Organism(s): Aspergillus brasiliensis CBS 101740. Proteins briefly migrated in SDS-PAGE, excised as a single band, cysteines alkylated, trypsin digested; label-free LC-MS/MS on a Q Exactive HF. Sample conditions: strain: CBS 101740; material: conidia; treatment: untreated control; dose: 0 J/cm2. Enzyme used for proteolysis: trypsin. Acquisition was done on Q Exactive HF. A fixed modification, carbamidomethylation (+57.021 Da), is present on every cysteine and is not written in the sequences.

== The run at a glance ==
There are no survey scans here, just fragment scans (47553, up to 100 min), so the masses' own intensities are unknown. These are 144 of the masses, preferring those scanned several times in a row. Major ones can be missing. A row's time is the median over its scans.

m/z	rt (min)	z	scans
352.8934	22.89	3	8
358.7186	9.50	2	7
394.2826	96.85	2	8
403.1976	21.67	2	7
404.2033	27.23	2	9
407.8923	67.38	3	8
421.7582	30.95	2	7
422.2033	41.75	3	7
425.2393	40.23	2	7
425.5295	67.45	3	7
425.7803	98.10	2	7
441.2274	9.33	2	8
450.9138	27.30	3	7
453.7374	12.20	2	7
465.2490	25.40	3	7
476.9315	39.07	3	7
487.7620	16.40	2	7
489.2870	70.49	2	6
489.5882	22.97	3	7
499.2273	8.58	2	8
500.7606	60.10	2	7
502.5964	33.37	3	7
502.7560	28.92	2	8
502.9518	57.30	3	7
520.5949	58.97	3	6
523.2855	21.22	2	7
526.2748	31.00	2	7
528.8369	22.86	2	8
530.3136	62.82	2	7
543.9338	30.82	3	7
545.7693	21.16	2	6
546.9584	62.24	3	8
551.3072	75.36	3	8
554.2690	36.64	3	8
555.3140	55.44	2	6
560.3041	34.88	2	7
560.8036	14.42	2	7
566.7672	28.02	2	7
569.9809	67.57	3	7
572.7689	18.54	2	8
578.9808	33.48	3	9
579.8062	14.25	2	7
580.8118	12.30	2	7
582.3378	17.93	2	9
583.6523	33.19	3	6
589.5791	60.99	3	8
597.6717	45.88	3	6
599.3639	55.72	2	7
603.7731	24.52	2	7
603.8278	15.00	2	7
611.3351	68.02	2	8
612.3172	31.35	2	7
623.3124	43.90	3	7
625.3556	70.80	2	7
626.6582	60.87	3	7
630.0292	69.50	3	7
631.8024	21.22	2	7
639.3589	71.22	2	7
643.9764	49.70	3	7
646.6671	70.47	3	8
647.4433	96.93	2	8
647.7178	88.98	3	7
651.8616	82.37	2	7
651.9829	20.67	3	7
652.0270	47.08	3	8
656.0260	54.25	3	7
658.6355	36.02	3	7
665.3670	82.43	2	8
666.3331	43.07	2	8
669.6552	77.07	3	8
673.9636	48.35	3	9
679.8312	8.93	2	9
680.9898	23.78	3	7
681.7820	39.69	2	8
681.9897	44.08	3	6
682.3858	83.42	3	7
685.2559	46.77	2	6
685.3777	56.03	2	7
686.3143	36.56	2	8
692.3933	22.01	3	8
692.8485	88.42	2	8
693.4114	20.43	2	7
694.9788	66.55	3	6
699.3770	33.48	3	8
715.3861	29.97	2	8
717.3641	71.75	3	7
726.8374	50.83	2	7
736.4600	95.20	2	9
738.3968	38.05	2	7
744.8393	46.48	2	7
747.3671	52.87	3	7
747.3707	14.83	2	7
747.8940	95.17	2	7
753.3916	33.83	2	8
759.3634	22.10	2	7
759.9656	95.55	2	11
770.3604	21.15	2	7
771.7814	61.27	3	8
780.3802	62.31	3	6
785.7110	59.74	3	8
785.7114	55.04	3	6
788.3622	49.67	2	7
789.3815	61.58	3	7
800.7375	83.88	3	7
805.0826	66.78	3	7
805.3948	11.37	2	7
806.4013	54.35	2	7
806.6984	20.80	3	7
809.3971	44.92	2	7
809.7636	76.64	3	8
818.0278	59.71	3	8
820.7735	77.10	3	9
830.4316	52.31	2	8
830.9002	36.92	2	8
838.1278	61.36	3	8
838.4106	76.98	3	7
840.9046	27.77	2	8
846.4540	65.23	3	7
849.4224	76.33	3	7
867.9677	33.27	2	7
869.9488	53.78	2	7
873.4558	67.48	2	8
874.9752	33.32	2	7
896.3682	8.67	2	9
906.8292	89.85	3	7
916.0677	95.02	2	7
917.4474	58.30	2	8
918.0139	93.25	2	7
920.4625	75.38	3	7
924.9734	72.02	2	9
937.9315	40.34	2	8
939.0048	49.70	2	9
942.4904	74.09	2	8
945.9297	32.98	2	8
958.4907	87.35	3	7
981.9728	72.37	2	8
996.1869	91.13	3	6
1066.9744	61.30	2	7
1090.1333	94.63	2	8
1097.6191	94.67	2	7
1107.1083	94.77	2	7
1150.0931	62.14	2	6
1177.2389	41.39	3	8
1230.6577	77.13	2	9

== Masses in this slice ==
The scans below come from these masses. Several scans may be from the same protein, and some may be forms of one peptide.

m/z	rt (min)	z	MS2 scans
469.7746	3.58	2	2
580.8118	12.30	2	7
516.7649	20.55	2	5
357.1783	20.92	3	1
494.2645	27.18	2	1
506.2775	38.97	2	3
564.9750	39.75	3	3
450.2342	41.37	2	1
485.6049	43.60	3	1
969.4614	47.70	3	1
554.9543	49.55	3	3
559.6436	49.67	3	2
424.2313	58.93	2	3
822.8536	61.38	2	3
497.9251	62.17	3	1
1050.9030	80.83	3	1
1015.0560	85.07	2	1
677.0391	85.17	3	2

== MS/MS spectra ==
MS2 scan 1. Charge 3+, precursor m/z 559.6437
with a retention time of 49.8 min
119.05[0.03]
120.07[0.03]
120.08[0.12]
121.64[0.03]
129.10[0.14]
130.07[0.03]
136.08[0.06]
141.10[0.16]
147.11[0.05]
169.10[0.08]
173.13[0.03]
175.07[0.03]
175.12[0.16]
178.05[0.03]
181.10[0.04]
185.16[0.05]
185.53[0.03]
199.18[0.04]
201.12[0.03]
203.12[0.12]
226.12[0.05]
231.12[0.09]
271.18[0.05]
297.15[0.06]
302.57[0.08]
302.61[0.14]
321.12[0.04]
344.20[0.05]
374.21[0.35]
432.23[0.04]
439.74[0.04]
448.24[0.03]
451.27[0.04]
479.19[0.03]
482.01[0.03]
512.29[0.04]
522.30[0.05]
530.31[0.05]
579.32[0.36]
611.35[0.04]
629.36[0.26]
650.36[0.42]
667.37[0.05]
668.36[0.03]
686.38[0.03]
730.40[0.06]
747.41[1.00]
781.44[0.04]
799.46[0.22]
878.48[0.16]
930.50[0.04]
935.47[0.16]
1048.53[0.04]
Peptide matches:
* SKGSVVAIGMPAGAYLR (98%)
Peak identities:
y7	747.41
y6	650.36
y5	579.32
y7++	374.21
b7	629.36
b9	799.46
y9	935.47
int(PA-CO)	141.10
y1	175.12
int(PA)	169.10
imm. Y	136.08
int(PAGA)	297.15
y7-NH3	730.40
y2-NH3	271.18
y4	522.30
int(PAG)	226.12
b10	930.50
y3	451.27
b7-H2O	611.35

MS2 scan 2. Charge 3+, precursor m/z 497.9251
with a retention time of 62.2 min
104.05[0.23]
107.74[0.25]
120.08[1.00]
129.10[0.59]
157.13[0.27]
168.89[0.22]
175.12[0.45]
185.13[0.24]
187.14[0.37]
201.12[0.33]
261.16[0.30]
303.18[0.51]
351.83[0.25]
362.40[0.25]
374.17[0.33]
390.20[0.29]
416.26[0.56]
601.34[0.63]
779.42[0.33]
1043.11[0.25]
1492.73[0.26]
Peptide matches:
* IFELMEQGQIAGR (99%)
Peak identities:
imm. F	120.08
y6	601.34
y4	416.26
y3	303.18
y1	175.12
b2	261.16
b3	390.20
int(IA-CO)	157.13
int(IA)	185.13
imm. M	104.05

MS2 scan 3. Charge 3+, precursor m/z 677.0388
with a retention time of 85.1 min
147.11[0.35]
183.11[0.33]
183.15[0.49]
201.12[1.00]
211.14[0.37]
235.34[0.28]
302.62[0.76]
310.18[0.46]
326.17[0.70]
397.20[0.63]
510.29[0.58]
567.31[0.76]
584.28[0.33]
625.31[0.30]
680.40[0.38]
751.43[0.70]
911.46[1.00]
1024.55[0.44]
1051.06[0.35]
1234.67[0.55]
Peptide matches:
* EVPLDAVAPILCAGITVYK (99%)
Peak identities:
a2	201.12
y8	911.46
int(PLDAVA)	567.31
b3	326.17
y7	751.43
int(PLDA)	397.20
y4	510.29
int(PL-CO)	183.15
y2	310.18
y9	1024.55
y6	680.40
int(PL)	211.14
y1	147.11
b6	625.31

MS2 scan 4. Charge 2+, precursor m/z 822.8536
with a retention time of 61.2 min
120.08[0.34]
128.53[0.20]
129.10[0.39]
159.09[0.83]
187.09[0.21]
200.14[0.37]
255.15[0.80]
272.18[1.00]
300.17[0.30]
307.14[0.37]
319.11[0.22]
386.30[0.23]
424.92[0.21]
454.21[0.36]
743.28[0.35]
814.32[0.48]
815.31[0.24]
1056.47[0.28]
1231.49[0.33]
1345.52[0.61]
Peptide matches:
* WLNGSCLACEFCK (99%)
Peak identities:
a2	272.18
imm. W	159.09
y11	1345.52
y6	814.32
y1-H2O	129.10
y2	307.14
y3	454.21
y5	743.28
imm. F	120.08
y10	1231.49
b2	300.17

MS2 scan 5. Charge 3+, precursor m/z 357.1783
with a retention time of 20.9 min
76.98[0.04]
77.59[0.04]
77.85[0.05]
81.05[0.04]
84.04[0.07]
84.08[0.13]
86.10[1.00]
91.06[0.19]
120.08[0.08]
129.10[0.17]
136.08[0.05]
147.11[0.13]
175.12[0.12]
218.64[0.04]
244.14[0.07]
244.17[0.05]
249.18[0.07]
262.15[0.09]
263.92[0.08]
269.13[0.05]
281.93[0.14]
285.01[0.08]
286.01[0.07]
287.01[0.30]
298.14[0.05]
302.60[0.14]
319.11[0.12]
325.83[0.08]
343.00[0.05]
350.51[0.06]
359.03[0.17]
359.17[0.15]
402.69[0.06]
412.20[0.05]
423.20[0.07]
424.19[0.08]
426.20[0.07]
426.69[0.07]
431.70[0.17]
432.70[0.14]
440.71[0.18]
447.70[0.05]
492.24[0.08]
Peptide matches:
* KKMEMQM[+15.9949]K (15%)
* KKMEM[+15.9949]QMK (5%)
* KKM[+15.9949]EMQMK (5%)
These differ only in where the modification sits.
Peak identities (top candidate):
b2++	129.10
imm. K-NH3	84.08
y1	147.11
imm. E-H2O	84.04

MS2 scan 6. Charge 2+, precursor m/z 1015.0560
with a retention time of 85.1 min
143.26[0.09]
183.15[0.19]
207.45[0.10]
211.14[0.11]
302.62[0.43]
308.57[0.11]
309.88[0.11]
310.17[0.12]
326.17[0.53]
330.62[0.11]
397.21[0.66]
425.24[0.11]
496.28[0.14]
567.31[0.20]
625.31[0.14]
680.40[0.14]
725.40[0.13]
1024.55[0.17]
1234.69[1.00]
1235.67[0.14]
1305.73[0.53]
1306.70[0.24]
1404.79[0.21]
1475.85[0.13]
Same neutral mass as scan 3, in a different charge state and at about the same time. Shared peaks include that scan's b3, b6, y2, y6 and y9.
Peptide matches:
* EVPLDAVAPILCAGITVYK (90%)
Peak identities:
y11	1234.69
int(PLDA)	397.21
y12	1305.73
b3	326.17
y13	1404.79
int(PLDAVA)	567.31
int(PL-CO)	183.15
y9	1024.55
int(PLDAV)	496.28
y6	680.40
b6	625.31
y14	1475.85
y2	310.17
int(PL)	211.14
int(VPLD)	425.24

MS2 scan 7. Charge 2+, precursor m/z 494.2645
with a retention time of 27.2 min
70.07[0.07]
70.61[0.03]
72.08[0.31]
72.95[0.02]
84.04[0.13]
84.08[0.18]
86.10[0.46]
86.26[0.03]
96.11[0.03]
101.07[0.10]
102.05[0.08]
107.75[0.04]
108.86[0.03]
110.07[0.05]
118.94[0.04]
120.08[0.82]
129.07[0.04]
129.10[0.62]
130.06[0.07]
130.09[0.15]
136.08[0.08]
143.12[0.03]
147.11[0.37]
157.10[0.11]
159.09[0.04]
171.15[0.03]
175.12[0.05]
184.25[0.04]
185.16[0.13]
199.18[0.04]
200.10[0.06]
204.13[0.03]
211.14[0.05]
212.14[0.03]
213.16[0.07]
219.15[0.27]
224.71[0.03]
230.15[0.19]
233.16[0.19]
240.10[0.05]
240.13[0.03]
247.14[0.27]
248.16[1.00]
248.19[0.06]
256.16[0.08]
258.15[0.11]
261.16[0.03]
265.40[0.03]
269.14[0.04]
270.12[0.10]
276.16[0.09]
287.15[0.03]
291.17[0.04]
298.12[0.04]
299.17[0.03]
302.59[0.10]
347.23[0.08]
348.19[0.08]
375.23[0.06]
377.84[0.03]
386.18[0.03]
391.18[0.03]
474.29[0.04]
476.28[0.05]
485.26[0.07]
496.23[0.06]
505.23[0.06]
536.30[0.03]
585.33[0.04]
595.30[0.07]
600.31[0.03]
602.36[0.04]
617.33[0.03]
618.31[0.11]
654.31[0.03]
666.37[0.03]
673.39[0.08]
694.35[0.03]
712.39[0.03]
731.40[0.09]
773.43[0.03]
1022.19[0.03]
Peptide matches:
* QWAQVVEK (95%)
Peak identities:
y1-H2O	129.10
y1	147.11
imm. V	72.08
imm. K-NH3	84.08
y1-NH3	130.09
imm. E-H2O	84.04
y2-H2O	258.15
a1	101.07
y2	276.16
imm. E	102.05
y6	673.39
prec-H2O++	485.26
b5-H2O	595.30
b4-H2O	496.23
y3	375.23
b2-NH3	298.12
y5-NH3	585.33
y4	474.29
imm. W	159.09
y5	602.36
int(AQV)	299.17
a2	287.15
b6	712.39
b3	386.18

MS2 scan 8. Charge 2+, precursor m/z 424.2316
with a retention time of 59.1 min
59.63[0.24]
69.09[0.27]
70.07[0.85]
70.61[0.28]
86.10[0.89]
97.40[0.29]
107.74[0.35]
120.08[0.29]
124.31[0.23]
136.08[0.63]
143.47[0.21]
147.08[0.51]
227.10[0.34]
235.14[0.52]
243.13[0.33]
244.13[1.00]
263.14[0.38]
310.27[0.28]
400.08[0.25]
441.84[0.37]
Peptide matches:
* YVLEVPQ (90%)
Peak identities:
y2	244.13
imm. L/I	86.10
imm. P	70.07
imm. Y	136.08
a2	235.14
y1	147.08
b2	263.14
y2-NH3	227.10
int(LE)	243.13

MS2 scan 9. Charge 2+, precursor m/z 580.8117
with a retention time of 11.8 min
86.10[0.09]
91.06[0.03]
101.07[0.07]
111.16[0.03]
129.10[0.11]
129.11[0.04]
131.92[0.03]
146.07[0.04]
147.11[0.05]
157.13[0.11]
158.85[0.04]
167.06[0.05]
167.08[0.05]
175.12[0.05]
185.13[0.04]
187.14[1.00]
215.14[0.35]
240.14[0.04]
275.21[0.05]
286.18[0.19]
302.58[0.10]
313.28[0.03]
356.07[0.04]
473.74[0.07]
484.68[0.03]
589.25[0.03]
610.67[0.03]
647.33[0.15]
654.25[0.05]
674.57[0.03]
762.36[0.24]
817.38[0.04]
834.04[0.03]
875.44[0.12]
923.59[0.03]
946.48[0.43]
Peptide matches:
* TIAIDGGEEKK (99%)
Peak identities:
a2	187.14
y9	946.48
b2	215.14
y7	762.36
b3	286.18
y8	875.44
y1-H2O	129.10
int(IA-CO)	157.13
imm. L/I	86.10
y9++	473.74
y2	275.21
y1	147.11
int(IA)	185.13

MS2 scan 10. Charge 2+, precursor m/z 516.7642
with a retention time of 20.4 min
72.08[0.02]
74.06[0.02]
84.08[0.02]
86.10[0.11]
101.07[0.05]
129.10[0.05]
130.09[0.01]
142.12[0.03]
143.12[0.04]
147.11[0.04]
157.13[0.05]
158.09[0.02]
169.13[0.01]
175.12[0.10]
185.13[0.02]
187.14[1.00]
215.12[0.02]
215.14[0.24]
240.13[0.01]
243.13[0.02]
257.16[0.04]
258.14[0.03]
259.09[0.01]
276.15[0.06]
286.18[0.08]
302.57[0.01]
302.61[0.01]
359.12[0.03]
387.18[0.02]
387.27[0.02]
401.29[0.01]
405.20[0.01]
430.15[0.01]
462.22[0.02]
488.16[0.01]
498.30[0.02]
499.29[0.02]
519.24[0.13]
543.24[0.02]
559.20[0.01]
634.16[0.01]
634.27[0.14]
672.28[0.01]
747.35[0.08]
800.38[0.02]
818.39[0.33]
Relative to scan 9, this peptide measures about 128.10 Da lighter. The peaks in common include scan 9's b2, b3 and y1. Shifted by that mass: scan 9's y7 to 634.27 (y6 here), y8 to 747.35 (y7 here), y9 to 818.39 (y8 here).
Peptide matches:
* TIAIDGGEEK (99%)
Peak identities:
a2	187.14
y8	818.39
b2	215.14
y6	634.27
y5	519.24
imm. L/I	86.10
b3	286.18
y7	747.35
y2	276.15
y1-H2O	129.10
int(IA-CO)	157.13
y1	147.11
y2-H2O	258.14
int(DGGE)	359.12
int(IA)	185.13
imm. K-NH3	84.08
y3-H2O	387.18
a1	74.06
y4	462.22
y8-H2O	800.38
int(EE)	259.09
y1-NH3	130.09
y3	405.20

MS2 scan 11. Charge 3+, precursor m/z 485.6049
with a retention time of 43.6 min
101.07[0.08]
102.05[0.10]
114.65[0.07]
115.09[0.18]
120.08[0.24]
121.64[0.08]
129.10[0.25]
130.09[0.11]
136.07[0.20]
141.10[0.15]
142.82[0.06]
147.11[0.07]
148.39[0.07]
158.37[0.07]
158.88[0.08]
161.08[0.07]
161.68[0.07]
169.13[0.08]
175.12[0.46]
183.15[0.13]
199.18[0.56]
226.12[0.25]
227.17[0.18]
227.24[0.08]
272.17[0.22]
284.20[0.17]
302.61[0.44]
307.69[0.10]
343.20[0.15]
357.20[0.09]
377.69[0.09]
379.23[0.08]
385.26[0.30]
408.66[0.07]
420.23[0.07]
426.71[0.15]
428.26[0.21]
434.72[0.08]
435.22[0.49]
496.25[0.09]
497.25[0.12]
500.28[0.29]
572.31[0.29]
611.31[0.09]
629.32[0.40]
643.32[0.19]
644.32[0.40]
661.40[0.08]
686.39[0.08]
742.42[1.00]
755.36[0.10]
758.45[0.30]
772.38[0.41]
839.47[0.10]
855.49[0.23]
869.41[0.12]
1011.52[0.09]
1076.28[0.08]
Peptide matches:
* APFKTAPLEDLPR (99%)
Peak identities:
y6	742.42
y1	175.12
y5	629.32
y3	385.26
y4	500.28
imm. F	120.08
y2	272.17
a2	141.10
imm. E	102.05
y7	839.47
y5-H2O	611.31
b7++	357.20
y7++	420.23

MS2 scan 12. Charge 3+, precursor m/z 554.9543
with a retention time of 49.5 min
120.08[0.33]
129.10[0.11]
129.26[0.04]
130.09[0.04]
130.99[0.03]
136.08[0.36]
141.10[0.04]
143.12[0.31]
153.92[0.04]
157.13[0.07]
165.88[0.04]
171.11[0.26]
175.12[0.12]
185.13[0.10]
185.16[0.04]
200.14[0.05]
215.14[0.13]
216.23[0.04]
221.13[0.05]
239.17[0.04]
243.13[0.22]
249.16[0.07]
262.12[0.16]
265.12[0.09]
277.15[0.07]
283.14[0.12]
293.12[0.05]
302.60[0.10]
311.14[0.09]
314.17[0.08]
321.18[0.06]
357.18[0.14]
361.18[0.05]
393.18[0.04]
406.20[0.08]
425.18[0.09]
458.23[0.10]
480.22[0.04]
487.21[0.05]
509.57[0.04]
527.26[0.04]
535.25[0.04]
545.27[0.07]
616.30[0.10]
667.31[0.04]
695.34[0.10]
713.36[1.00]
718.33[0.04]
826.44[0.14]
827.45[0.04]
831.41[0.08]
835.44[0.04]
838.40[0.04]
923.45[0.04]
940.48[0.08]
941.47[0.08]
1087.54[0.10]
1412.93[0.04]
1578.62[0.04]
Peptide matches: not identified

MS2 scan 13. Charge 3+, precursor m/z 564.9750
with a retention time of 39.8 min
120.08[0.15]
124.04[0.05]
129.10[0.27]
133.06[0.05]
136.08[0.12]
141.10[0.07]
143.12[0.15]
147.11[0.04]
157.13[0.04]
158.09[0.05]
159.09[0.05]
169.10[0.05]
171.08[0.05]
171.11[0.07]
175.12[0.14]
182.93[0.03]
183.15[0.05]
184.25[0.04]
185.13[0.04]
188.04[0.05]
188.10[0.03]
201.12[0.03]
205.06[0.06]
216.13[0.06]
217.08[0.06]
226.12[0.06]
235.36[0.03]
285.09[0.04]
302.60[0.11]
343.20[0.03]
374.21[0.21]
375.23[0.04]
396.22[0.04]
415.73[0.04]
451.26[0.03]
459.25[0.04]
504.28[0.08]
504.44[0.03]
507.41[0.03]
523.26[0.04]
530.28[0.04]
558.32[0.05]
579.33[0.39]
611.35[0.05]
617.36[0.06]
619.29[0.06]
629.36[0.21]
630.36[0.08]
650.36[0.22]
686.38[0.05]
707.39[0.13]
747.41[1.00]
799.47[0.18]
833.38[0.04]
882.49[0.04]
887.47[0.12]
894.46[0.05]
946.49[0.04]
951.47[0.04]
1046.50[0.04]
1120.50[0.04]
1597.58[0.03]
Compared with scan 1, the neutral mass is about 15.99 Da heavier. Recurring here: that scan's b7, b9, y1, y3, y5, y6, y7 and y7++. Shifted by that mass: that scan's b10 to 946.49, y9 to 951.47.
Peptide matches:
* SKGSVVAIGM[+15.9949]PAGAYLR (99%)
Peak identities:
y7	747.41
y5	579.33
y6	650.36
b7	629.36
y7++	374.21
b9	799.47
int(VA-CO)	143.12
y1	175.12
imm. Y	136.08
y9-CH4SO	887.47
int(PA-CO)	141.10
int(VA)	171.11
int(PAG)	226.12
b2	216.13
int(GM[+15.9949])	205.06
b7-H2O	611.35
y1-NH3	158.09
int(PA)	169.10
b6	558.32
y8	894.46
int(AI)	185.13
y9	951.47
int(AI-CO)	157.13
b5	459.25
b10	946.49
int(GSVV)	343.20
y3	451.26

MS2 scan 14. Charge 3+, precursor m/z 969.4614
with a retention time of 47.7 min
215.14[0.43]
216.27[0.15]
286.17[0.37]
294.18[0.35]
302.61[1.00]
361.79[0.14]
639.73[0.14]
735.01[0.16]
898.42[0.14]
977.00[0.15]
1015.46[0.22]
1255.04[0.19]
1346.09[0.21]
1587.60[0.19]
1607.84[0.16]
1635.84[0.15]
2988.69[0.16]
Peptide matches:
* TIAIDGGEEKKAM[+15.9949]CEQLGSEAYVDFK at M+1 (60%)
Peak identities:
b2	215.14
b3	286.17
y2	294.18
y9	1015.46
y24++	1346.09

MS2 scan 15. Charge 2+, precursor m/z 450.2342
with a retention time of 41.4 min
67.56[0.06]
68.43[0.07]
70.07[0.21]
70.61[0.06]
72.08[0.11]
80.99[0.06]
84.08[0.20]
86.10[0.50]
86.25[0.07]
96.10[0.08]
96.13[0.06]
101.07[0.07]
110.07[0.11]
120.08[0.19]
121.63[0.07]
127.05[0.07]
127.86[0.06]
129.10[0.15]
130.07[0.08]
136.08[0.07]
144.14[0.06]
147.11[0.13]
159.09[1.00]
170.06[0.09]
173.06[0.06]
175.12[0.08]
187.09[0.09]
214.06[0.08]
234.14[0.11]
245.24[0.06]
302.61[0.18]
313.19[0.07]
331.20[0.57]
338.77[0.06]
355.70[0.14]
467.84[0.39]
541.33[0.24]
Peptide matches:
* GDWPLPSK (99%)
Peak identities:
imm. W	159.09
y3	331.20
imm. L/I	86.10
y5	541.33
imm. P	70.07
imm. K-NH3	84.08
y1-H2O	129.10
y6-NH3++	355.70
y1	147.11
y2	234.14
y3-H2O	313.19
b2	173.06

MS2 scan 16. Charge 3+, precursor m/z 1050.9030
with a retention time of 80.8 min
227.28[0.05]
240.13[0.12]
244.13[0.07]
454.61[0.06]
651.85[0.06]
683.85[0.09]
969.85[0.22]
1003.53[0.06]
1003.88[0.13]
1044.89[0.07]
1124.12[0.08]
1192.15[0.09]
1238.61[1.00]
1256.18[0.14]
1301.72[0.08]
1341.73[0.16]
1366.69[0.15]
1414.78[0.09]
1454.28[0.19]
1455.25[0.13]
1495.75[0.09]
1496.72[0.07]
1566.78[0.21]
Peptide matches:
* AATPEGLGAHAVILLAVAEKPFQQATEYVR (90%)
Peak identities:
y10	1238.61
y27+++	969.85
y13	1566.78
y27++	1454.28
y11	1366.69
y23++	1256.18
y12	1495.75
b15	1414.78
y21++	1192.15
y11++	683.85
b14	1301.72
b3	244.13
prec-H2O+++	1044.89
y28+++	1003.53

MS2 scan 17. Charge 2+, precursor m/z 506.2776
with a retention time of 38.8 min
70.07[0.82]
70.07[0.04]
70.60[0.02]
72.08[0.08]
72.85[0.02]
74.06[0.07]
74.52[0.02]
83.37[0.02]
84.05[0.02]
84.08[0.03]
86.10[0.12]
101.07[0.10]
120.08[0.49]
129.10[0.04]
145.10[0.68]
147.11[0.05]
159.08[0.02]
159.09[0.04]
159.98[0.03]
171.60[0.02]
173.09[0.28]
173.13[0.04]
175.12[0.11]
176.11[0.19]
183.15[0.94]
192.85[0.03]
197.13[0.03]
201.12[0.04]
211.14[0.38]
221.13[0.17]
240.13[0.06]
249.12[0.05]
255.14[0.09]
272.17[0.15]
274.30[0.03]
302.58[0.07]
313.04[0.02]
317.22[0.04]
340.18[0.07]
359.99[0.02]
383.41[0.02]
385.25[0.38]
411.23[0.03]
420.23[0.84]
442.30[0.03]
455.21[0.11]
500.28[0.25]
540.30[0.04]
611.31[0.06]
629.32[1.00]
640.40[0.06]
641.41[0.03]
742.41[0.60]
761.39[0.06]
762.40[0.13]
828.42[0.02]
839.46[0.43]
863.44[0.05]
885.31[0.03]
Relative to scan 11, this peptide measures about 443.25 Da lighter. Recurring here: that scan's y1, y2, y3, y4, y5, y6, y7 and y7++.
Peptide matches:
* TAPLEDLPR (99%)
Peak identities:
y5	629.32
int(PL-CO)	183.15
y7++	420.23
imm. P	70.07
a2	145.10
y6	742.41
y7	839.46
y3	385.25
int(PL)	211.14
b2	173.09
y4	500.28
y2	272.17
imm. L/I	86.10
y1	175.12
int(PLED)	455.21
y2-NH3	255.14
a1	74.06
int(PLE)	340.18
y5-H2O	611.31
y7-H2O++	411.23
imm. E-H2O	84.05

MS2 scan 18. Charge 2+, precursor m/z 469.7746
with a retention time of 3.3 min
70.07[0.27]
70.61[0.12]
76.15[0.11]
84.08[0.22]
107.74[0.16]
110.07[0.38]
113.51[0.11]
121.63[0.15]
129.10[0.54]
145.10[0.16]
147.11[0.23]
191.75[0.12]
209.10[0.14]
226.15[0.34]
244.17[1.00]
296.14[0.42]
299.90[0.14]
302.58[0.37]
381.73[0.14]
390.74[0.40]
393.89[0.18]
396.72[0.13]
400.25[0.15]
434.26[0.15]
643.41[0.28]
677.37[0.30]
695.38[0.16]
Peptide matches:
* ASHASKLPK (99%)
Peak identities:
y2	244.17
y1-H2O	129.10
b3	296.14
y7++	390.74
imm. H	110.07
y2-H2O	226.15
b7-H2O	677.37
y6	643.41
imm. P	70.07
y1	147.11
imm. K-NH3	84.08
b7	695.38
y8++	434.26
int(ASKL)	400.25
int(HA)	209.10
y7-H2O++	381.73
b8++	396.72

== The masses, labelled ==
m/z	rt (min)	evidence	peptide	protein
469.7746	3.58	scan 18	ASHASKLPK	alcohol dehydrogenase (A0A1L9UAX2)
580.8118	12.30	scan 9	TIAIDGGEEKK	alcohol dehydrogenase (A0A1L9UAX2)
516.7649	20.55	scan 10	TIAIDGGEEK	alcohol dehydrogenase (A0A1L9UAX2)
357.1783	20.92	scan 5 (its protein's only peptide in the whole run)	KKMEMQM[+15.9949]K (only a guess)	Uncharacterized protein (A0A1L9UX27), if the peptide is right (rests on one peptide)
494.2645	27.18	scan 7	QWAQVVEK	alcohol dehydrogenase (A0A1L9UAX2)
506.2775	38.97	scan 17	TAPLEDLPR	alcohol dehydrogenase (A0A1L9UAX2)
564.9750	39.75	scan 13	SKGSVVAIGM[+15.9949]PAGAYLR	alcohol dehydrogenase (A0A1L9UAX2)
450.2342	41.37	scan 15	GDWPLPSK	alcohol dehydrogenase (A0A1L9UAX2)
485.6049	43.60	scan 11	APFKTAPLEDLPR	alcohol dehydrogenase (A0A1L9UAX2)
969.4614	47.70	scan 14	TIAIDGGEEKKAM[+15.9949]CEQLGSEAYVDFK at M+1 (uncertain)	alcohol dehydrogenase (A0A1L9UAX2), if the peptide is right
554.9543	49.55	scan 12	unassigned	-
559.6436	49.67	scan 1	SKGSVVAIGMPAGAYLR	alcohol dehydrogenase (A0A1L9UAX2)
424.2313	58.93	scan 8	YVLEVPQ	alcohol dehydrogenase (A0A1L9UAX2)
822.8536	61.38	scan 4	WLNGSCLACEFCK	alcohol dehydrogenase (A0A1L9UAX2)
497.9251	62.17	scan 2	IFELMEQGQIAGR	alcohol dehydrogenase (A0A1L9UAX2)
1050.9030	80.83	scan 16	AATPEGLGAHAVILLAVAEKPFQQATEYVR	alcohol dehydrogenase (A0A1L9UAX2)
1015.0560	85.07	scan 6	EVPLDAVAPILCAGITVYK	alcohol dehydrogenase (A0A1L9UAX2)
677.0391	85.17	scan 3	EVPLDAVAPILCAGITVYK	alcohol dehydrogenase (A0A1L9UAX2)

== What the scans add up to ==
- Scans 1, 2, 3, 4, 6, 7, 8, 9, 10, 11, 13, 15, 16, 17 and 18: 13 peptides of alcohol dehydrogenase (ASPBRDRAFT_58052, A0A1L9UAX2). These scans cover residues 7-14, 53-60, 93-105, 134-161, 198-208, 234-280 and 318-350 of its 350 residues. Scan 14 may belong here too.